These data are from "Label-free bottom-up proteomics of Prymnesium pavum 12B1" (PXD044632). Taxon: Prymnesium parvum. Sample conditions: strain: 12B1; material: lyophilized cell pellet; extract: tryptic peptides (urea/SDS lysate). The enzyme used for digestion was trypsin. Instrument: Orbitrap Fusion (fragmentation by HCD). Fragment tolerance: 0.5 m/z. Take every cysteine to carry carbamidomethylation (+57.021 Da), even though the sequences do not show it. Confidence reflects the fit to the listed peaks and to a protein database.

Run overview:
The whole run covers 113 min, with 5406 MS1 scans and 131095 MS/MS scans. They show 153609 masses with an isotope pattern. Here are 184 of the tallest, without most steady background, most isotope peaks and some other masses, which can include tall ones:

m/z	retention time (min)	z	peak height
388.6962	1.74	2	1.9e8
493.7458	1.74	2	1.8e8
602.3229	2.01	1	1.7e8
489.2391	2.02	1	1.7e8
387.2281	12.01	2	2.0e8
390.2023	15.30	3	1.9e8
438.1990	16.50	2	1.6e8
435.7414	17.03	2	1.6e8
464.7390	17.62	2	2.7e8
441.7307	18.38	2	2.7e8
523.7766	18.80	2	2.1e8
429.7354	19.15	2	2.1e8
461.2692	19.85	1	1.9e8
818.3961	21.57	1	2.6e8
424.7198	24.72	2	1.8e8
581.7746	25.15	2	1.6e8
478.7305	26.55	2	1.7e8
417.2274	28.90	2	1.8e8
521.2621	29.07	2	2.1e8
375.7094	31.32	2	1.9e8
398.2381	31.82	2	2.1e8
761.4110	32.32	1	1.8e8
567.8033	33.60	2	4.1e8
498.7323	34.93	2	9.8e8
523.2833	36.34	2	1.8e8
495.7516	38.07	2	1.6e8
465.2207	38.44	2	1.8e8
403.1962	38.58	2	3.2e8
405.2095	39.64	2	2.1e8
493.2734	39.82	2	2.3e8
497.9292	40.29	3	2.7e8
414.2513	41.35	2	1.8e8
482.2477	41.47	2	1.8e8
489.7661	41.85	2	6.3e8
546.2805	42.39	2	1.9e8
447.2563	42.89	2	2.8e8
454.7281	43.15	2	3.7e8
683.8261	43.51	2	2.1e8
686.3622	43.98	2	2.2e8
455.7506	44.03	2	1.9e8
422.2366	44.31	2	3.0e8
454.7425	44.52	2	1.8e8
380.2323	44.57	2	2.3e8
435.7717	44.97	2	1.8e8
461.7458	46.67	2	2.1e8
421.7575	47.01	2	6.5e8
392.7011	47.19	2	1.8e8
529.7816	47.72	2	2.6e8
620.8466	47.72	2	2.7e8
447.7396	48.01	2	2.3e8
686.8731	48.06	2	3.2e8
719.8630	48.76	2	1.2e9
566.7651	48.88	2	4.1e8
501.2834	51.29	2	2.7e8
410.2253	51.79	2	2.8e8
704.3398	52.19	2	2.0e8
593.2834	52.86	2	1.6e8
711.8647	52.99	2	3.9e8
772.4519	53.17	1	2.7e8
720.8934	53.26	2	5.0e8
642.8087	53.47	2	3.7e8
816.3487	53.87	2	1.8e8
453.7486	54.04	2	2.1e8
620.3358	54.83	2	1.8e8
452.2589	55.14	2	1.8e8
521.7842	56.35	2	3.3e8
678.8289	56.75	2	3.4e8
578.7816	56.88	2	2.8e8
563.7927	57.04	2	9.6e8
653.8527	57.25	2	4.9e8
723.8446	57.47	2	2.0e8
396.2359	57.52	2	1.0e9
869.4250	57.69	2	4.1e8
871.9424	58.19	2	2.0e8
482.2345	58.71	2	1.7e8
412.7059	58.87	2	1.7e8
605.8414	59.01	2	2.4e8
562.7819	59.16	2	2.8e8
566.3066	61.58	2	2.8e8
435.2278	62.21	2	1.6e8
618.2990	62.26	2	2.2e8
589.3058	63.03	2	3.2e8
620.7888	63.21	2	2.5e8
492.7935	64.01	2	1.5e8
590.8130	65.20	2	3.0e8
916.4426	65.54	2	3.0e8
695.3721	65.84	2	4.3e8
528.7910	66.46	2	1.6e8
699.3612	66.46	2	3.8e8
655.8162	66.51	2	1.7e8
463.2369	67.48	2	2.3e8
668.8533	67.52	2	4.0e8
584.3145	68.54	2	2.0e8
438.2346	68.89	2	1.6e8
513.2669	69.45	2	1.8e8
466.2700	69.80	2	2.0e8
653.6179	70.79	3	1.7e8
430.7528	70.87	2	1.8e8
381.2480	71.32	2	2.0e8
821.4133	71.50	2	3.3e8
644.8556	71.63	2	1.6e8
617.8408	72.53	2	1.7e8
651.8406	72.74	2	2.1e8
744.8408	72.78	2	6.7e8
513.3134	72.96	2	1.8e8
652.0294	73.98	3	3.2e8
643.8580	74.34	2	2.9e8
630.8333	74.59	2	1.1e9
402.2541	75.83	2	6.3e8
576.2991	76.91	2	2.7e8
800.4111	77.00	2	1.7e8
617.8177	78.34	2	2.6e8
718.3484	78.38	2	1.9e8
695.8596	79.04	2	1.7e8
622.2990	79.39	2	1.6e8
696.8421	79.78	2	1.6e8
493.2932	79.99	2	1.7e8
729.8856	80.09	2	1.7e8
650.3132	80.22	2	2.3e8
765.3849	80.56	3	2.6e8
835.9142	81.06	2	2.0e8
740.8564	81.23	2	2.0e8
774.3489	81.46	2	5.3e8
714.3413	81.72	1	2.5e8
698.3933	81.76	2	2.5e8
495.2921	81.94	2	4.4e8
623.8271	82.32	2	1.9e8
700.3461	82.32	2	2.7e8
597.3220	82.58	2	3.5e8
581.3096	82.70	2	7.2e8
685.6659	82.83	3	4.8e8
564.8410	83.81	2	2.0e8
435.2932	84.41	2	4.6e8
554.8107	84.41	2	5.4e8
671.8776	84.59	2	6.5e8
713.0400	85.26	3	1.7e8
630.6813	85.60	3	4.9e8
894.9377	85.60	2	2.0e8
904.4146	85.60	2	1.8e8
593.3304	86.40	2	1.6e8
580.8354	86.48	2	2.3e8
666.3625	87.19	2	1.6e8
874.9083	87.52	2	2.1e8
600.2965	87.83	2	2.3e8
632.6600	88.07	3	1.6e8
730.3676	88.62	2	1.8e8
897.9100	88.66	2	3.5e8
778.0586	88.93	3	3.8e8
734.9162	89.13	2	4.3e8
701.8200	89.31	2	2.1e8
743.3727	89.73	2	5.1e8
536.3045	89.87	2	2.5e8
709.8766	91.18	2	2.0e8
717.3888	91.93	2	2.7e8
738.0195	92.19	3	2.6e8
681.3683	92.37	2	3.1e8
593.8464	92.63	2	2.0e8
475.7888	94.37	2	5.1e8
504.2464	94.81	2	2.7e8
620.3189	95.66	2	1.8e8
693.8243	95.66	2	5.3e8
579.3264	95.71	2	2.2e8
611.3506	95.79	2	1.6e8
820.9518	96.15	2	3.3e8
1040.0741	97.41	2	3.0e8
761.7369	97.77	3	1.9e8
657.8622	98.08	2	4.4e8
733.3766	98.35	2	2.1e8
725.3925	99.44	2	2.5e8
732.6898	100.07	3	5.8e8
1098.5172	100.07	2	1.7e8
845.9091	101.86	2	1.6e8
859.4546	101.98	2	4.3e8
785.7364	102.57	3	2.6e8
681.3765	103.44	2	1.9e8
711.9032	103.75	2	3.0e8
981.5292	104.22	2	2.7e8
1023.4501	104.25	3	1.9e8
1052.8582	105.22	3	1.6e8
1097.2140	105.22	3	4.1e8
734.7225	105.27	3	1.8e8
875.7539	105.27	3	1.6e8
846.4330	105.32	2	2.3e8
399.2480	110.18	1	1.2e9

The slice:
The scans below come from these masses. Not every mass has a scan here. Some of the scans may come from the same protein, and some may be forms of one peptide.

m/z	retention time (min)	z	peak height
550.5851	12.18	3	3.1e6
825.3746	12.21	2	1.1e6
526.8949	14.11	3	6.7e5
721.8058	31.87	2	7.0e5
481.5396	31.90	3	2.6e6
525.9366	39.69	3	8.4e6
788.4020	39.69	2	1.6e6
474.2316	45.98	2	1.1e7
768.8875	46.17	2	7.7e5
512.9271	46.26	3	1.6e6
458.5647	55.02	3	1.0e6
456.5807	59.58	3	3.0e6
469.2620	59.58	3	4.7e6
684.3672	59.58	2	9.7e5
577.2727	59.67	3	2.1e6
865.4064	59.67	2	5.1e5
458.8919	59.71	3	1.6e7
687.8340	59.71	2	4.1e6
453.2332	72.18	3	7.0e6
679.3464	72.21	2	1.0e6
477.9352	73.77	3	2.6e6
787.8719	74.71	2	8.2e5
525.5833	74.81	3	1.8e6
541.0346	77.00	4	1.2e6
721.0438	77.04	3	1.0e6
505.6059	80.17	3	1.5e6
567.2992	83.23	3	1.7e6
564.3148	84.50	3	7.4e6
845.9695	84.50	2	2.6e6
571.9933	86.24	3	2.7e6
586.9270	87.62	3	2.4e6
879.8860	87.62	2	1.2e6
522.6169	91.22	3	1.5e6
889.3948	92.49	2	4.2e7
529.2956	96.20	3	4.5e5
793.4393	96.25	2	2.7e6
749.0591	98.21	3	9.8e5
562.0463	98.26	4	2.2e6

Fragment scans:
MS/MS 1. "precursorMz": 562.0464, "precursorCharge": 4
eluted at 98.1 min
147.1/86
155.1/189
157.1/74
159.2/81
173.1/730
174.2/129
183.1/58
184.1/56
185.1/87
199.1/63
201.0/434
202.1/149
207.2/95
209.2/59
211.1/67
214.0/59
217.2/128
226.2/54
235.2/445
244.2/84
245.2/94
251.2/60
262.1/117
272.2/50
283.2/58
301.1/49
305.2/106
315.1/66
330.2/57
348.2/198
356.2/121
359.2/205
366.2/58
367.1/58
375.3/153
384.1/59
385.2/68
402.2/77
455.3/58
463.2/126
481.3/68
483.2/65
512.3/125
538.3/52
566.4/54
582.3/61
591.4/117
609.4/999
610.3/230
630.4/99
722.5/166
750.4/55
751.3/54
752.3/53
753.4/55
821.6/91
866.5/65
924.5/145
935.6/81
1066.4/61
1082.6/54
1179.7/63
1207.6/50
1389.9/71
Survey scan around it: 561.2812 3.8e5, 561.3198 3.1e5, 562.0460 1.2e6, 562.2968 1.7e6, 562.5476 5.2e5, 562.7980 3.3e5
Annotation:
ion	m/z
y1+	147.1
y2+	262.1
y3+	375.3
y4+	512.3
y5+	609.4
y5++	305.2
y6+	722.5
y7+	821.6
y8+	935.6
y9+	1082.6
y10+	1179.7
y12+	1389.9
b2+	201.0
b3+	315.1
b4+	402.2
y2-H2O+	244.2
y2-NH3+	245.2
y5-H2O+	591.4
b2-H2O+	183.1
b4-H2O+	384.1
b4-NH3+	385.2
b5-H2O+	483.2
b14-H2O++	753.4
a2+	173.1
y5+ iso1	610.3
Peptide: AENSVFAHPLPFNVIPHIDK 0.99

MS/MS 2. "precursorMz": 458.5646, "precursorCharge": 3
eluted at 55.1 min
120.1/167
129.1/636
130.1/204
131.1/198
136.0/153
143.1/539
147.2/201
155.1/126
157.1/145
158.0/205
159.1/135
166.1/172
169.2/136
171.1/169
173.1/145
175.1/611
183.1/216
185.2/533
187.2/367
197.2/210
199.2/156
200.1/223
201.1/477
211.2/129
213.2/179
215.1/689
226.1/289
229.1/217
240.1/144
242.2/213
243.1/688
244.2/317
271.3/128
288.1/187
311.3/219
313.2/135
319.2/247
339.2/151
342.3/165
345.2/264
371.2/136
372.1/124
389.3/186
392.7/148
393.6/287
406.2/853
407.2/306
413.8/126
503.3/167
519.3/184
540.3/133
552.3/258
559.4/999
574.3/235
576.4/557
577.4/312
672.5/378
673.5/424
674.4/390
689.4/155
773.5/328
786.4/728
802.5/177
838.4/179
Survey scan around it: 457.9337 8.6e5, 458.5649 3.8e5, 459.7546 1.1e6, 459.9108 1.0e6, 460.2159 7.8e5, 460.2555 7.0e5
Annotation:
ion	m/z
y1+	175.1
y4+	552.3
y5+	689.4
y6+	786.4
y6++	393.6
b2+	213.2
b3+	342.3
y1-H2O+	157.1
a2+	185.2
y5++ or y8+++	345.2
F immonium	120.1
Peptide: VLEVM(ox)PHFTER 0.99

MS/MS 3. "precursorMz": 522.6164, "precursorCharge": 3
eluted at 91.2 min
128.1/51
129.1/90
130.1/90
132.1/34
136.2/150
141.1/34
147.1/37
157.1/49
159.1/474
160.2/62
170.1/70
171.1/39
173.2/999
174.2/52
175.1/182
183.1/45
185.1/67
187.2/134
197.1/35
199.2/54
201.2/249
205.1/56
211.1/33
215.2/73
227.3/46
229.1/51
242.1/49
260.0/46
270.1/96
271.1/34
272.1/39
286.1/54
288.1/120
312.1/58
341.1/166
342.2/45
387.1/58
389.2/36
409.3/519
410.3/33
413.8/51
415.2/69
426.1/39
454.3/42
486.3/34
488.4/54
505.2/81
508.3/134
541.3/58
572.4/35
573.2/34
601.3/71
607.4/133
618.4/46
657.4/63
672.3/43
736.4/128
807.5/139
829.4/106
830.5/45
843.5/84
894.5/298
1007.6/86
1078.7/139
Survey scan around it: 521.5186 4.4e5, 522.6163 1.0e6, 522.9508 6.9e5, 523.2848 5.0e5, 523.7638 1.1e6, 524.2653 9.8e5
Annotation:
ion	m/z
y1+	175.1
y3+	409.3
y4+	508.3
y5+	607.4
y6+	736.4
y7+	807.5
y7+++	270.1
y8+	894.5
y9+	1007.6
y10+	1078.7
b2+	201.2
b4+	488.4
b5-H2O+	541.3
a2+	173.2
W immonium	159.1
y3+ iso1	410.3
Peptide: TVWTALSAEVVPHR 0.99

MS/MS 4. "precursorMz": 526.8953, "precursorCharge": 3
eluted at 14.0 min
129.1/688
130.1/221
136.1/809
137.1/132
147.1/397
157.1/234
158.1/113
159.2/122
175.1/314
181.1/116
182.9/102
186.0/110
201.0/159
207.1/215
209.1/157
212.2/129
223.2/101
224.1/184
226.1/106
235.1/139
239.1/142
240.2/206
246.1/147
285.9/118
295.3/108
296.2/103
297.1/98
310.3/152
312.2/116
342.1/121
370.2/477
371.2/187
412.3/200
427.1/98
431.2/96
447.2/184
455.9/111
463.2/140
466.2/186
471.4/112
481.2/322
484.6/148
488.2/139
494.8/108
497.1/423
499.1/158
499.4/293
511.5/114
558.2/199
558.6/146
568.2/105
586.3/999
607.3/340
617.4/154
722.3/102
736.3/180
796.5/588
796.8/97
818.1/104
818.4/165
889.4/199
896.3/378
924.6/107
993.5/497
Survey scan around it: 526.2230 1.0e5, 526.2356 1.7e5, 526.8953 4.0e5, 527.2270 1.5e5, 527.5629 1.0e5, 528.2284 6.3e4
Annotation:
ion	m/z
y1+	147.1
y2+	310.3
y3+	447.2
y4+	607.3
y5+	736.3
y6+	896.3
y7+	993.5
y7++	497.1
b4+	412.3
b6+	586.3
b7++	342.1
b5-H2O+	481.2
a2+	226.1
a1+ or y1-H2O+	129.1
Y immonium	136.1
Peptide: RPSASSPCECHYK 0.99

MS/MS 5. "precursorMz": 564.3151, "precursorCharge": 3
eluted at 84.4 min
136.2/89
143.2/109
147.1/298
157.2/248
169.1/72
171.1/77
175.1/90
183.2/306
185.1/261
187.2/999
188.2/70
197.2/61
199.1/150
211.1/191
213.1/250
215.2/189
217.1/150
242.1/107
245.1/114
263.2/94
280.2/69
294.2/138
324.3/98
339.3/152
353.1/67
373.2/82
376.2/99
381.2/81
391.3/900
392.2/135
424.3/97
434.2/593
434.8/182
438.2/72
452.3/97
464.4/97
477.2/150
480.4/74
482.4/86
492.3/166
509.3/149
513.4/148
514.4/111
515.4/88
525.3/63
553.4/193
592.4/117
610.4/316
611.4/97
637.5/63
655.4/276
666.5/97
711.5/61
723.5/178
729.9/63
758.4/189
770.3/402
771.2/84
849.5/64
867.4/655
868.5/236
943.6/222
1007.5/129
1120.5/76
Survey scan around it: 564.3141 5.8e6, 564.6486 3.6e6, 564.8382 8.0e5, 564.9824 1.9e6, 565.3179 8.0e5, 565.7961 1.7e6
Annotation:
ion	m/z
y1+	147.1
y2+	294.2
y3+	391.3
y4+	492.3
y5+	655.4
y6+	770.3
y7+	867.4
y7++	434.2
y9++	513.4
b2+	215.2
b5+	553.4
b6+	666.5
b7+	723.5
y3-H2O+	373.2
y5-H2O+	637.5
y7-H2O+	849.5
y9-H2O+	1007.5
y10-H2O+	1120.5
y13-H2O++	729.9
b2-H2O+	197.2
b9-H2O++	452.3
a2+	187.2
Y immonium	136.2
y3+ iso1	392.2
y6+ iso1	771.2
y7+ iso1	868.5
Peptide: TIKPILGTPDYTPFK 0.99

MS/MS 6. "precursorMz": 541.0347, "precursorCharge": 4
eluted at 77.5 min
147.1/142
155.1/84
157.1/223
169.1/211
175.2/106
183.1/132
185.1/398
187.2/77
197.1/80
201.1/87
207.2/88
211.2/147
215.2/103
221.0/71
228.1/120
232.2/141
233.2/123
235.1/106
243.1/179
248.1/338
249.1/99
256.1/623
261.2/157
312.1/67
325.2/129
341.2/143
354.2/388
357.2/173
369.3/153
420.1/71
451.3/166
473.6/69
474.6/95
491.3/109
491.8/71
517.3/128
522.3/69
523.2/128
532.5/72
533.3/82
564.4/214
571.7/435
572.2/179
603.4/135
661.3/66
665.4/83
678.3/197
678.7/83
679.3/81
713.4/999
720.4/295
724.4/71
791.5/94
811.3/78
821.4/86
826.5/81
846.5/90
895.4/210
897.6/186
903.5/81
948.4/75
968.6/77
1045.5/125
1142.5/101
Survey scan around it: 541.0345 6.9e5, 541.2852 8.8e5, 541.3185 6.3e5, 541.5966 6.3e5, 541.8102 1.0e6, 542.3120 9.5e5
Annotation:
ion	m/z
y1+	147.1
y2+	248.1
y6+	724.4
y7+	811.3
y8+	948.4
y9+	1045.5
y10+	1142.5
y10++	571.7
y14+++	533.3
y16+++	603.4
y19+++	678.7
b4+	354.2
b5+	451.3
b6+	564.4
b8+	791.5
b2-NH3+	169.1
b7-NH3+	661.3
b9-NH3+	903.5
y9++ or b15-H2O+++	523.2
Peptide: KGPAPLNLEVPPHSFVDDTK 0.99

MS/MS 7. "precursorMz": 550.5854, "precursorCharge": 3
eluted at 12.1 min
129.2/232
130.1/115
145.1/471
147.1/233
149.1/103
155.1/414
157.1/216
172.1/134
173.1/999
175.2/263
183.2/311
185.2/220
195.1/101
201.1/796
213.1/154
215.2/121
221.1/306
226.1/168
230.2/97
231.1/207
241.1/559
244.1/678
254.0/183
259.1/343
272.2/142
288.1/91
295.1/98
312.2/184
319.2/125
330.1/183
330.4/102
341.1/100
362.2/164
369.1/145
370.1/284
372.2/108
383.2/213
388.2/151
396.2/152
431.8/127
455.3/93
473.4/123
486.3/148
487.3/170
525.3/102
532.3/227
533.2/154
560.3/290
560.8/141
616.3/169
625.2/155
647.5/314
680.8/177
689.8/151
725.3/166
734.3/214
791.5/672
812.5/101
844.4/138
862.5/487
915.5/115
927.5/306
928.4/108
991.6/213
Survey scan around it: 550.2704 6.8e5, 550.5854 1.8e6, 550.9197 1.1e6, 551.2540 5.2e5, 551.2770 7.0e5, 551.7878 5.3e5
Annotation:
ion	m/z
y1+	147.1
y3+	372.2
y4+	473.4
y5+	560.3
y6+	647.5
y7+	734.3
y8+	791.5
y8++	396.2
y9+	862.5
y9++	431.8
y10+	991.6
y11++	560.8
y12++	625.2
y13++	689.8
y14++	725.3
b2+	201.1
b3+	272.2
y1-H2O+	129.2
b2-H2O+	183.2
b4-H2O+	383.2
a2+	173.1
y2+ or a3+	244.1
Peptide: EAAEEEEAGSSSTKPK 0.99

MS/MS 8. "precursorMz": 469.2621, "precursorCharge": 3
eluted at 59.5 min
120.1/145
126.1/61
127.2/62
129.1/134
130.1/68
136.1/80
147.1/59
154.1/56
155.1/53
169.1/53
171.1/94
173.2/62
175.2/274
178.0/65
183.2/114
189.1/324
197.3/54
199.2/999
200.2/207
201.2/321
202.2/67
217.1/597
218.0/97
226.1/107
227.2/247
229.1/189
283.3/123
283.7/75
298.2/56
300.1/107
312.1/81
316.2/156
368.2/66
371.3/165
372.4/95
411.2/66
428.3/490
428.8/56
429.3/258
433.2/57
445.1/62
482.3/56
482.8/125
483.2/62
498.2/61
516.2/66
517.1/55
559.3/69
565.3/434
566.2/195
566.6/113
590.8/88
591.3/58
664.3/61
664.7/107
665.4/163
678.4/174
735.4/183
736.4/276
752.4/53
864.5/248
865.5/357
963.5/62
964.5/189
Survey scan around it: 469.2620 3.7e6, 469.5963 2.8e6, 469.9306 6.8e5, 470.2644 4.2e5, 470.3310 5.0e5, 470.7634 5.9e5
Annotation:
ion	m/z
y1+	175.2
y3+	371.3
y4+	428.3
y5+	565.3
y6+	664.3
y7+	735.4
y7++	368.2
y8+	864.5
y9+	963.5
y9++	482.3
b2+	227.2
y4-NH3+	411.2
a2+	199.2
y5+ iso1	566.2
Peptide: LLSEVEAVHGPVR 0.99

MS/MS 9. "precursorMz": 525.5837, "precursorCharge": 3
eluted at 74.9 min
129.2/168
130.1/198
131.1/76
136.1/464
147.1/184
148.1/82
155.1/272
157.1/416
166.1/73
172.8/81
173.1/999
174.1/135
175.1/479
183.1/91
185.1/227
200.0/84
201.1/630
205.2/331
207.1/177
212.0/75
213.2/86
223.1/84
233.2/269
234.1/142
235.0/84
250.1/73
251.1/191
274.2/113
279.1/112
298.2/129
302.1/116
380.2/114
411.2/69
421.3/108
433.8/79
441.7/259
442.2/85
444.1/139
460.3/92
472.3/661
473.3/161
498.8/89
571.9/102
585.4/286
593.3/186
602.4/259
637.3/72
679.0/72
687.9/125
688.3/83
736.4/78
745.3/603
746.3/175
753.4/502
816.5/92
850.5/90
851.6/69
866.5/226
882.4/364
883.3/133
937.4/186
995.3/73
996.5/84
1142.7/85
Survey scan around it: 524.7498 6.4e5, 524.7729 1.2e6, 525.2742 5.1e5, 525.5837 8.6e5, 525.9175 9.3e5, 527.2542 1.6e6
Annotation:
ion	m/z
y1+	175.1
y4+	472.3
y5+	585.4
y6+	745.3
y7+	882.4
y7++	441.7
y9+	1142.7
y9++	571.9
y10++	637.3
y11++	687.9
b2+	201.1
b3+	302.1
y1-H2O+	157.1
y11-H2O++	679.0
b2-H2O+	183.1
a2+	173.1
a3+	274.2
y4+ iso1	473.3
y6+ iso1	746.3
y7+ iso1	883.3
Peptide: AETMFLHCLPAER 0.99

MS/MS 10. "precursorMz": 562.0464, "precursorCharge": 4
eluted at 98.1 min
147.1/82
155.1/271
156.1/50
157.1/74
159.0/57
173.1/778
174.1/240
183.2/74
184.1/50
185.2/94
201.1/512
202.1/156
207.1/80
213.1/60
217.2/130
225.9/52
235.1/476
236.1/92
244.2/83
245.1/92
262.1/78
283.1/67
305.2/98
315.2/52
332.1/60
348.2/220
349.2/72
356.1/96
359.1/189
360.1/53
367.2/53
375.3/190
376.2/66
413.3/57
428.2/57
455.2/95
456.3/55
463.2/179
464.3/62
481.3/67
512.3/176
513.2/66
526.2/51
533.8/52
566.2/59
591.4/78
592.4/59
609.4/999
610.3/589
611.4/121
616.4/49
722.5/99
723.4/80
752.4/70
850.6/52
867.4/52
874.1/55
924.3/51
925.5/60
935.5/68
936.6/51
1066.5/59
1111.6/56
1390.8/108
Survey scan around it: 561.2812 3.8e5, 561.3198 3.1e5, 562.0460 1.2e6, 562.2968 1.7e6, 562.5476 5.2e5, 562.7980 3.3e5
Same precursor as scan 1 and at about the same time. Recurring here: that scan's b3+, y1+, y2+, y3+, y4+, y5+, y5++ and y6+.
Annotation:
ion	m/z
y1+	147.1
y2+	262.1
y3+	375.3
y4+	512.3
y5+	609.4
y5++	305.2
y6+	722.5
b2+	201.1
b3+	315.2
b10+	1066.5
b10++	533.8
b16++	867.4
y2-H2O+	244.2
y2-NH3+	245.1
y5-H2O+	591.4
a2+	173.1
a9+	925.5
y3+ iso1	376.2
y4+ iso1	513.2
Peptide: AENSVFAHPLPFNVIPHIDK 0.99

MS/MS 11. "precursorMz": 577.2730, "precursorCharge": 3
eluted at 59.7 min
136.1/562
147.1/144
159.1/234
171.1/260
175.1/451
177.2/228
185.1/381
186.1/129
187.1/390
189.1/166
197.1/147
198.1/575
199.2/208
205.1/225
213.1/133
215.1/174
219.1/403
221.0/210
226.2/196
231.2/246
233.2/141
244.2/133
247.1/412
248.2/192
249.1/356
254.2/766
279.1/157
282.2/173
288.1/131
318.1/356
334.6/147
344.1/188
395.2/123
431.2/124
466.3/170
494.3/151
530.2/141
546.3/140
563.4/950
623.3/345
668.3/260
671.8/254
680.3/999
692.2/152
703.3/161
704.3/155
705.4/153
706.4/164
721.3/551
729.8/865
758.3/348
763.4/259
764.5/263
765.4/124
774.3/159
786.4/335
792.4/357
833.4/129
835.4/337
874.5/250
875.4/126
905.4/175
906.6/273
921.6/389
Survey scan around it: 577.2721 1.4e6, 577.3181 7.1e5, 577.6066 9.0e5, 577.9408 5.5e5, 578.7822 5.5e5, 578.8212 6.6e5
Annotation:
ion	m/z
y1+	175.1
y3+	494.3
y5+	668.3
y8++	530.2
y10++	623.3
y11++	680.3
y12++	729.8
y13++	786.4
b2+	159.1
b3-H2O+	254.2
a3+	244.2
Y immonium	136.1
Peptide: GTLVNGEEFDSSYRR 0.98

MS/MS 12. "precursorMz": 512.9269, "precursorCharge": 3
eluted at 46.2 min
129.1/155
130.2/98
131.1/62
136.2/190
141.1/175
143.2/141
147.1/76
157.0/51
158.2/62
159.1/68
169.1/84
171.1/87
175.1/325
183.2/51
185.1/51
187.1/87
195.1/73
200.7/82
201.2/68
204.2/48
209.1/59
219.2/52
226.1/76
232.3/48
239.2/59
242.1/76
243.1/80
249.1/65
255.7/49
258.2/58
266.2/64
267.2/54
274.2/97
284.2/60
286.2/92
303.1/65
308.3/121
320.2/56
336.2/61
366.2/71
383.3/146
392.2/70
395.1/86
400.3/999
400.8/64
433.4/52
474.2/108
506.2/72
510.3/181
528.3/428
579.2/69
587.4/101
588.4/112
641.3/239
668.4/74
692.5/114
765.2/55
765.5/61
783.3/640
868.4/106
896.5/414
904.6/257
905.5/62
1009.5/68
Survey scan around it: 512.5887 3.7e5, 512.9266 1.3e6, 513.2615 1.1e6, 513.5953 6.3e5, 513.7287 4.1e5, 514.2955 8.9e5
Annotation:
ion	m/z
y1+	175.1
y2+	303.1
y3+	400.3
y3++	200.7
y4+	528.3
y5+	641.3
b2+	171.1
b3+	308.3
b4+	395.1
b5+	510.3
b7+	668.4
b8+	783.3
b8++	392.2
b9+	896.5
b10+	1009.5
y1-NH3+	158.2
y2-NH3+	286.2
b6-H2O+	579.2
a2+	143.2
y3-NH3+ or b8-H2O++	383.3
Peptide: LGHSDSADLLQPQR 0.99

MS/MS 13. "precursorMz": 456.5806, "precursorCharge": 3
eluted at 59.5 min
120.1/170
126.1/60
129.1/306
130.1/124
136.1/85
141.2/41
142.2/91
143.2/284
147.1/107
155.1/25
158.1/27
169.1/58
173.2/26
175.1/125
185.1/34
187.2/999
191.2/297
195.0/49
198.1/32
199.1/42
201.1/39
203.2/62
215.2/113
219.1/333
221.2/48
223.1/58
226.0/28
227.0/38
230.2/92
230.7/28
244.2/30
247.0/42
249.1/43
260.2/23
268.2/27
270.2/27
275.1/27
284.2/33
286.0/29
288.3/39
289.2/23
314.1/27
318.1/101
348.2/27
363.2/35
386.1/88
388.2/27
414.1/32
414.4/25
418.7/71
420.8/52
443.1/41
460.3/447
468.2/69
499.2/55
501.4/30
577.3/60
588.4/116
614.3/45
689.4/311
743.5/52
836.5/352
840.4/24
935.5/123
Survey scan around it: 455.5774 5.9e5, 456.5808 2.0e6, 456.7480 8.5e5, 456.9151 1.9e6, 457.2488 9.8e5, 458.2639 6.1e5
Annotation:
ion	m/z
y1+	175.1
y3+	363.2
y4+	460.3
y5+	588.4
y6+	689.4
y7+	836.5
y7++	418.7
y8+	935.5
b2+	215.2
y1-NH3+	158.1
b3-H2O+	284.2
a2+	187.2
F immonium	120.1
Peptide: TLSMVFTKPSTR 0.99

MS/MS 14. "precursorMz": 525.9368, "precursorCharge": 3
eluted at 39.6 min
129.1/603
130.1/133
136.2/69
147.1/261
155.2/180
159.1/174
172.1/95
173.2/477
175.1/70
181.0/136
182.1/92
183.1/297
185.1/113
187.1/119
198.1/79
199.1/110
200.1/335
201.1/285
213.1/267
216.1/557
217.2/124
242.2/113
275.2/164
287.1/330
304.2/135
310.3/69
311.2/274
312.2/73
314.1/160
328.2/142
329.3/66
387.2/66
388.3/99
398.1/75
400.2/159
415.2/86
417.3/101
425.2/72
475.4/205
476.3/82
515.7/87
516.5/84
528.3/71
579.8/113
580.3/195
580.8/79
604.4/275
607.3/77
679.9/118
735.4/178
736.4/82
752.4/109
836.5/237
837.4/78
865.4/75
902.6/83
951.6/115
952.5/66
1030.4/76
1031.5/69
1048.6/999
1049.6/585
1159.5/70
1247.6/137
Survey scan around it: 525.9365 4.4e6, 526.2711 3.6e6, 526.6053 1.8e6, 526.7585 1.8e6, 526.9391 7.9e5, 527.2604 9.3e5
Annotation:
ion	m/z
y1+	147.1
y2+	275.2
y3+	388.3
y4+	475.4
y5+	604.4
y6+	735.4
y7+	836.5
y8+	951.6
y9+	1048.6
y11+	1247.6
b3+	329.3
b4+	400.2
b5+	528.3
y1-H2O+	129.1
y10-NH3+	1159.5
y10-H2O++	579.8
b2-H2O+	183.1
b3-H2O+	311.2
b6-H2O+	607.3
a2+	173.2
y6+ iso1	736.4
y7+ iso1	837.4
y8+ iso1	952.5
y9+ iso1	1049.6
Peptide: LSQAQPDTMESLKK 0.99

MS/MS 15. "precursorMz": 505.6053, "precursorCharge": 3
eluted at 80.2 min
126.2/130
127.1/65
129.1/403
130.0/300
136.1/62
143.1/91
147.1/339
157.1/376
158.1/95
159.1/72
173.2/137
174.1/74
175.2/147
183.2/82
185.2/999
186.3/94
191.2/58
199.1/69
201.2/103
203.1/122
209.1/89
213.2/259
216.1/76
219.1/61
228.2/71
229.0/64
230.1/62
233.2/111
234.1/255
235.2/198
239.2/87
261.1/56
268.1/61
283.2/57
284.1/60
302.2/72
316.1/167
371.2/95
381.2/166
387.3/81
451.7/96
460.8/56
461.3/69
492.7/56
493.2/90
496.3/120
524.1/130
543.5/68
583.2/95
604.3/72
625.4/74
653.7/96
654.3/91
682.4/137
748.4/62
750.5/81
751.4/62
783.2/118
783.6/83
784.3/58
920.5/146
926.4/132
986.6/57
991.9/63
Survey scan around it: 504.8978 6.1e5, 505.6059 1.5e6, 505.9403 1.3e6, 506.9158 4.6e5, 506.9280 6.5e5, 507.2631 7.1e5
Annotation: nothing assigned
Peptide: none found

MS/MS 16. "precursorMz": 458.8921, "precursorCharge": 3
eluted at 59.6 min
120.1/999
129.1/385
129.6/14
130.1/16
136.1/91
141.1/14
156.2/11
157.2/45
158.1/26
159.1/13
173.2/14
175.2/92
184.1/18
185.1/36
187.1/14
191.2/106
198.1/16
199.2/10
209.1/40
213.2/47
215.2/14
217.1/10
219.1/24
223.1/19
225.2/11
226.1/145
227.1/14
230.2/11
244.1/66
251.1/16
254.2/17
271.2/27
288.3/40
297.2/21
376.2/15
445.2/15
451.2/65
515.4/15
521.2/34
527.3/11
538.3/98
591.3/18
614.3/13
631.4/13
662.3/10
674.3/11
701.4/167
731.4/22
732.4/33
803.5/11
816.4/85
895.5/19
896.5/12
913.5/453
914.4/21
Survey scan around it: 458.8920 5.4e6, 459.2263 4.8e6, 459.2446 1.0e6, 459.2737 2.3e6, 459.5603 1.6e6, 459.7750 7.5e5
Annotation:
ion	m/z
y1+	175.2
y2+	288.3
y3+	451.2
y3++	226.1
y4+	538.3
y5+	701.4
y6+	816.4
y7+	913.5
b2+	219.1
y1-H2O+	157.2
a2+	191.2
F immonium	120.1
Y immonium	136.1
y7+ iso1	914.4
Peptide: FADKPDYSYLR 0.99

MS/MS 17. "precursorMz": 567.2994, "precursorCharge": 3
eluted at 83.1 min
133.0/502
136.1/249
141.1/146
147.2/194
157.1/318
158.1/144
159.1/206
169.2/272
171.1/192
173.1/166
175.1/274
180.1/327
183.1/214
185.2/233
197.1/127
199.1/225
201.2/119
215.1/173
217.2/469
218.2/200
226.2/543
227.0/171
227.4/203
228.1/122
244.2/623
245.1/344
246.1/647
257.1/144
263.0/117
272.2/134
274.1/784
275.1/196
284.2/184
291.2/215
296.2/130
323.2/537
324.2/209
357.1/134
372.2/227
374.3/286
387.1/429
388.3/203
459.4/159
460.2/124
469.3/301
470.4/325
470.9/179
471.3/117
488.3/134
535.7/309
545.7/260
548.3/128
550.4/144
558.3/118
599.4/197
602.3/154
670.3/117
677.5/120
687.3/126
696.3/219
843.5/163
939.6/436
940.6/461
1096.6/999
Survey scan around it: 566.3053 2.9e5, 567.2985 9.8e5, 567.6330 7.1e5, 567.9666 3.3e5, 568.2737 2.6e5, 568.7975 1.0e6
Annotation:
ion	m/z
y1+	147.2
y2+	244.2
y3+	372.2
y4+	469.3
y8+	939.6
y8++	470.4
y9++	550.4
b2+	274.1
b3+	387.1
y2-H2O+	226.2
a2+	246.1
Peptide: LCILTCPFEPPKPK 0.99

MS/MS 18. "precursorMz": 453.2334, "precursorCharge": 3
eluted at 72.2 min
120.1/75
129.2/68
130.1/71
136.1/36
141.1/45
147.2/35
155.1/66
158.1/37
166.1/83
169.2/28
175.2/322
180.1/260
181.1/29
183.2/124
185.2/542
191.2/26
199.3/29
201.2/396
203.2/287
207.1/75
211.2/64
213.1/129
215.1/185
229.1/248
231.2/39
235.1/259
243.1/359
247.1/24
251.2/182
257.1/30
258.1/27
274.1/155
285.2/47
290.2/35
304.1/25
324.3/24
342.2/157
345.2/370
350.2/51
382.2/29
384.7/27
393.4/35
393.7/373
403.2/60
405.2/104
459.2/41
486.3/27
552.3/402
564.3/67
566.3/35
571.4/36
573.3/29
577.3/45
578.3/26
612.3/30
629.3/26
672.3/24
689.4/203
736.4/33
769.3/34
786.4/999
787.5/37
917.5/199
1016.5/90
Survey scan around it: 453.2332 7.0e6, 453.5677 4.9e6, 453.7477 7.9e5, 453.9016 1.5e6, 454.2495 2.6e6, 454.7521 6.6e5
Compared with scan 2, the neutral mass is about 15.99 Da lighter. The peaks in common include scan 2's b2+, b3+, y1+, y4+, y5+, y6+ and y6++.
Annotation:
ion	m/z
y1+	175.2
y2+	304.1
y3+	405.2
y3++	203.2
y4+	552.3
y5+	689.4
y5++	345.2
y6+	786.4
y6++	393.7
y7+	917.5
y7++	459.2
y8+	1016.5
y9++	573.3
b2+	213.1
b3+	342.2
y1-NH3+	158.1
y5-NH3+	672.3
b3-H2O+	324.3
a2+	185.2
F immonium	120.1
y6+ iso1	787.5
Peptide: VLEVMPHFTER 0.99

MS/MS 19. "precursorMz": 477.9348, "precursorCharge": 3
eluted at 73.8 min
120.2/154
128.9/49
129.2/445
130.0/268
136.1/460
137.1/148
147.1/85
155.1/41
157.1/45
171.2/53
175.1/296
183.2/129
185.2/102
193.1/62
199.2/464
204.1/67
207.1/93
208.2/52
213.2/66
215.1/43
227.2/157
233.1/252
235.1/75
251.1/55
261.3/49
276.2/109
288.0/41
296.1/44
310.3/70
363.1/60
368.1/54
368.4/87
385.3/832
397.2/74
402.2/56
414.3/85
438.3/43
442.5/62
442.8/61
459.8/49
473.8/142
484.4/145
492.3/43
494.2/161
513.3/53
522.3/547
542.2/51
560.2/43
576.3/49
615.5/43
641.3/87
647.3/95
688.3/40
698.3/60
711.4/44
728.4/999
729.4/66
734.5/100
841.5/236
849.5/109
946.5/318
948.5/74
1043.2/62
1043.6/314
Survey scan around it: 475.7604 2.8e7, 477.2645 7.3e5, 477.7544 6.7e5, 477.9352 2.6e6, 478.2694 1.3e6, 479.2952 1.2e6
Annotation:
ion	m/z
y1+	175.1
y3+	385.3
y3++	193.1
y4+	484.4
y5+	647.3
y6+	734.5
y7+	849.5
y8+	946.5
y8++	473.8
y9+	1043.6
y9++	522.3
b2+	261.3
b6+	698.3
b8+	948.5
y1-H2O+	157.1
y9-H2O++	513.3
a2+	233.1
F immonium	120.2
Y immonium	136.1
Peptide: IFKPPDSYVPIR 0.99

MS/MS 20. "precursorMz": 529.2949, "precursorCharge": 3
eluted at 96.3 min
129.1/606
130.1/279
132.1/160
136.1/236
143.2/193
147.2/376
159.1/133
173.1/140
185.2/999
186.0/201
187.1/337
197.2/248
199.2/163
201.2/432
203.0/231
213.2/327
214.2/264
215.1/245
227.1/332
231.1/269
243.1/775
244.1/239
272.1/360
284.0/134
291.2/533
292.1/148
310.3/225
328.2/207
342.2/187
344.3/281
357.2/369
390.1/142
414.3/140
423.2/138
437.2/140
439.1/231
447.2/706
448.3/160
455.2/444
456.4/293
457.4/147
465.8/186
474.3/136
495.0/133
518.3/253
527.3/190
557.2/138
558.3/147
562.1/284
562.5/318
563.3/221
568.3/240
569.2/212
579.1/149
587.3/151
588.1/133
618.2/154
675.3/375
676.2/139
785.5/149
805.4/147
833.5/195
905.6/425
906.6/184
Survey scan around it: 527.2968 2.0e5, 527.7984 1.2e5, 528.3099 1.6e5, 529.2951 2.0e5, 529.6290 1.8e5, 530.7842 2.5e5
Annotation:
ion	m/z
y1+	147.2
y3+	291.2
y4+	390.1
y5+	447.2
y6+	562.5
y7+	675.3
y9+	905.6
b2+	213.2
b4+	455.2
b5+	568.3
y1-H2O+	129.1
b3-NH3+	310.3
a2+	185.2
y5+ iso1	448.3
y7+ iso1	676.2
y9+ iso1	906.6
Peptide: IVNQILTEIDGVGSK 0.99

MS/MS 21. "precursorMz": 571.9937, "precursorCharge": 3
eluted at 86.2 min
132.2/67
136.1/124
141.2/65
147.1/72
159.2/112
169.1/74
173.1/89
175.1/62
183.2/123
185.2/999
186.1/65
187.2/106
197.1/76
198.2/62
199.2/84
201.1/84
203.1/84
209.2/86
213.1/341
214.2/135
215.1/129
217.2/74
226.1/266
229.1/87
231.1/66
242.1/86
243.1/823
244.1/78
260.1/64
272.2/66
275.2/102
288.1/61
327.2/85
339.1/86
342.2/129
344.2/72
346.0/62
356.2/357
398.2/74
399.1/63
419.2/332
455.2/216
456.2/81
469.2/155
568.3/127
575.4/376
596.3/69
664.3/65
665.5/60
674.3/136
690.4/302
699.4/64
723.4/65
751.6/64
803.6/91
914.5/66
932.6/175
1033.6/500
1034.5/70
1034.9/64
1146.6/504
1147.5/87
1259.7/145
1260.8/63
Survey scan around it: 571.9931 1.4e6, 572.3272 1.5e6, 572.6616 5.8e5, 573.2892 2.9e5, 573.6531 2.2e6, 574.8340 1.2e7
Compared with scan 20, this peptide measures about 128.10 Da heavier. Recurring here: scan 20's b2+, b4+, b5+ and y1+. Moved by the same mass: that scan's y3+ to 419.2 (y4+ here), y5+ to 575.4 (y6+ here), y6+ to 690.4 (y7+ here), y7+ to 803.6 (y8+ here), y9+ to 1033.6 (y10+ here).
Annotation:
ion	m/z
y1+	147.1
y2+	275.2
y4+	419.2
y6+	575.4
y6++	288.1
y7+	690.4
y8+	803.6
y9+	932.6
y10+	1033.6
y11+	1146.6
y12+	1259.7
y14++	751.6
b2+	213.1
b3+	327.2
b4+	455.2
b5+	568.3
y3-H2O+	344.2
y9-H2O+	914.5
b6-NH3+	664.3
a2+	185.2
b4+ iso1	456.2
y10+ iso1	1034.5
y11+ iso1	1147.5
y12+ iso1	1260.8
Peptide: IVNQILTEIDGVGSKK 0.99

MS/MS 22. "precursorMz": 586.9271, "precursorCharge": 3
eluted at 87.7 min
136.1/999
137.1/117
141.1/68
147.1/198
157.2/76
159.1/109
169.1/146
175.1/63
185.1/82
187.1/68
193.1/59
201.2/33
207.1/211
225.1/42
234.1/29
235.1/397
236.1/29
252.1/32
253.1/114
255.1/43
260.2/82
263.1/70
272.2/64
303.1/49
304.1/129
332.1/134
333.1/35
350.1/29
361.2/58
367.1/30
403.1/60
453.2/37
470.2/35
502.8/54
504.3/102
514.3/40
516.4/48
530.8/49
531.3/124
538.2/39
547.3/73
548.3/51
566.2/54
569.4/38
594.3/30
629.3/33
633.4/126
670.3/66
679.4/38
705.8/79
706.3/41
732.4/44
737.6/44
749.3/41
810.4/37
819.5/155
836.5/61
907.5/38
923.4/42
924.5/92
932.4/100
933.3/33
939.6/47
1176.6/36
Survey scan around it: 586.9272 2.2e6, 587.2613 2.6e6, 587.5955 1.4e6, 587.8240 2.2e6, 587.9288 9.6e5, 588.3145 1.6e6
Annotation:
ion	m/z
y1+	147.1
y2+	260.2
y3+	361.2
y4+	547.3
y7+	923.4
y8++	530.8
b2+	187.1
b3+	350.1
b7+	836.5
b2-H2O+	169.1
b4-H2O+	403.1
b5-H2O+	566.2
b8-H2O+	932.4
b3-H2O+ or y5++	332.1
Y immonium	136.1
W immonium	159.1
b8-H2O+ iso1	933.3
Peptide: EGYAYDHNFDWTLK 0.99

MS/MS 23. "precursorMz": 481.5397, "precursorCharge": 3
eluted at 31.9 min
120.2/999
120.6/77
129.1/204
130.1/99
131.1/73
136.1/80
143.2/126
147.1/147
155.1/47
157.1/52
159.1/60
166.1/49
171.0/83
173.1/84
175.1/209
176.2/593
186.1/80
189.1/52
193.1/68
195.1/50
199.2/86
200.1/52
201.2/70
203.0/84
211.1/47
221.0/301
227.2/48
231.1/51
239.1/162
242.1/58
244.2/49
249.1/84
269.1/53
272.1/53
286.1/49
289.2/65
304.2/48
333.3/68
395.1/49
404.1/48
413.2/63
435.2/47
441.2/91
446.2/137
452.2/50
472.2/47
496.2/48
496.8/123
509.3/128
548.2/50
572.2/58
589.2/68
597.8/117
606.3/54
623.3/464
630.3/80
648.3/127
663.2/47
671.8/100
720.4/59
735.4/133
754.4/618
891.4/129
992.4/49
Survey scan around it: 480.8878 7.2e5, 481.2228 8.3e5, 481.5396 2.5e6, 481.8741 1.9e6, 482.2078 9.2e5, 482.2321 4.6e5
Annotation:
ion	m/z
y1+	175.1
y2+	289.2
y3+	452.2
y4+	509.3
y5+	623.3
y6+	754.4
y7+	891.4
y7++	446.2
y8+	992.4
y10++	597.8
y11++	648.3
b2+	249.1
b9++	496.2
y1-H2O+	157.1
y2-NH3+	272.1
y3-NH3+	435.2
y5-NH3+	606.3
b2-H2O+	231.1
a2+	221.0
F immonium	120.2
Y immonium	136.1
Peptide: FTSDTHMNGYNR 0.99

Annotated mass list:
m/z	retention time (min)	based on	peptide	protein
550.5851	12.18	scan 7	EAAEEEEAGSSSTKPK	DEK-C domain-containing protein (A0AB34J0B0)
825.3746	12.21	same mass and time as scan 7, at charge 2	EAAEEEEAGSSSTKPK	DEK-C domain-containing protein (A0AB34J0B0)
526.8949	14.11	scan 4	RPSASSPCECHYK	peptidylprolyl isomerase (A0AB34IUI5)
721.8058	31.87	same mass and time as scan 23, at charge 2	FTSDTHMNGYNR	AP-2 complex subunit alpha (A0AB34JRK4)
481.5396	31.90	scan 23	FTSDTHMNGYNR	AP-2 complex subunit alpha (A0AB34JRK4)
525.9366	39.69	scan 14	LSQAQPDTMESLKK	AP-2 complex subunit alpha (A0AB34JRK4)
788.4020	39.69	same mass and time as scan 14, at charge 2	LSQAQPDTMESLKK	AP-2 complex subunit alpha (A0AB34JRK4)
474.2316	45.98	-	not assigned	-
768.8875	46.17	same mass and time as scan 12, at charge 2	LGHSDSADLLQPQR	RCC1-like domain-containing protein (A0AB34K6C9)
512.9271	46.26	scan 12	LGHSDSADLLQPQR	RCC1-like domain-containing protein (A0AB34K6C9)
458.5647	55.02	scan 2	VLEVM(ox)PHFTER	AP-2 complex subunit alpha (A0AB34JRK4)
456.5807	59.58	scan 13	TLSMVFTKPSTR	ornithine carbamoyltransferase (A0AB34J7E8)
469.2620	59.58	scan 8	LLSEVEAVHGPVR	DUF4336 domain-containing protein (A0AB34JFI4)
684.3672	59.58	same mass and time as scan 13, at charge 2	TLSMVFTKPSTR	ornithine carbamoyltransferase (A0AB34J7E8)
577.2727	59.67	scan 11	GTLVNGEEFDSSYRR	peptidylprolyl isomerase (A0AB34IUI5)
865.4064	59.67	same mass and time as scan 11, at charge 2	GTLVNGEEFDSSYRR	peptidylprolyl isomerase (A0AB34IUI5)
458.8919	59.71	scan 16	FADKPDYSYLR	non-specific serine/threonine protein kinase (A0AB34ILM8)
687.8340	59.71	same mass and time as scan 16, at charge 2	FADKPDYSYLR	non-specific serine/threonine protein kinase (A0AB34ILM8)
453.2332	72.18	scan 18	VLEVMPHFTER	AP-2 complex subunit alpha (A0AB34JRK4)
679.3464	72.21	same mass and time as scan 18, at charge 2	VLEVMPHFTER	AP-2 complex subunit alpha (A0AB34JRK4)
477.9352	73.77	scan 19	IFKPPDSYVPIR	TOG domain-containing protein (A0AB34JNA8)
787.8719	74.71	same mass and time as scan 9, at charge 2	AETMFLHCLPAER	ornithine carbamoyltransferase (A0AB34J7E8)
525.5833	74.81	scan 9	AETMFLHCLPAER	ornithine carbamoyltransferase (A0AB34J7E8)
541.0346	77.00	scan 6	KGPAPLNLEVPPHSFVDDTK	Cytochrome b-c1 complex subunit Rieske, mitochondrial (A0AB34KBF1)
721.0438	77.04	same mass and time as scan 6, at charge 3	KGPAPLNLEVPPHSFVDDTK	Cytochrome b-c1 complex subunit Rieske, mitochondrial (A0AB34KBF1)
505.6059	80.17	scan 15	not assigned	-
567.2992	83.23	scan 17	LCILTCPFEPPKPK	T-complex protein 1 subunit epsilon (A0AB34K7T6)
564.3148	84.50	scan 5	TIKPILGTPDYTPFK	ornithine carbamoyltransferase (A0AB34J7E8)
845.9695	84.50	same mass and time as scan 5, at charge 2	TIKPILGTPDYTPFK	ornithine carbamoyltransferase (A0AB34J7E8)
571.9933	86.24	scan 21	IVNQILTEIDGVGSKK	Vesicle-fusing ATPase (A0AB34ICB6)
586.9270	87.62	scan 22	EGYAYDHNFDWTLK	non-specific serine/threonine protein kinase (A0AB34ILM8)
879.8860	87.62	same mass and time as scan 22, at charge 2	EGYAYDHNFDWTLK	non-specific serine/threonine protein kinase (A0AB34ILM8)
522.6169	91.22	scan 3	TVWTALSAEVVPHR	AP-2 complex subunit alpha (A0AB34JRK4)
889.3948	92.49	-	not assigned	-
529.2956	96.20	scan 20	IVNQILTEIDGVGSK	Vesicle-fusing ATPase (A0AB34ICB6)
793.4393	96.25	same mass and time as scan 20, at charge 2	IVNQILTEIDGVGSK	Vesicle-fusing ATPase (A0AB34ICB6)
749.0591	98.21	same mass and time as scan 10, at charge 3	AENSVFAHPLPFNVIPHIDK	aspartate-semialdehyde dehydrogenase (A0AB34JIF0)
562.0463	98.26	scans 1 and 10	AENSVFAHPLPFNVIPHIDK	aspartate-semialdehyde dehydrogenase (A0AB34JIF0)

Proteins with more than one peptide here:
- Scans 2, 3, 14, 18 and 23: 4 peptides of AP-2 complex subunit alpha (AB1Y20_018415, A0AB34JRK4). These scans cover residues 37-48, 346-359, 473-486 and 586-596 of its 987 residues.
- Scans 4 and 11: 2 peptides of peptidylprolyl isomerase (AB1Y20_008117, A0AB34IUI5). These scans cover residues 59-86 of its 381 residues.
- Scans 5, 9 and 13: 3 peptides of ornithine carbamoyltransferase (AB1Y20_003734, A0AB34J7E8). These scans cover residues 60-74, 77-88 and 289-301 of its 341 residues.
- Scans 16 and 22: 2 peptides of non-specific serine/threonine protein kinase (AB1Y20_011094, A0AB34ILM8). These scans cover residues 263-273 and 283-296 of its 317 residues.
- Scans 20 and 21: 2 peptides of Vesicle-fusing ATPase (AB1Y20_016670, A0AB34ICB6). These scans cover residues 647-662 of its 800 residues.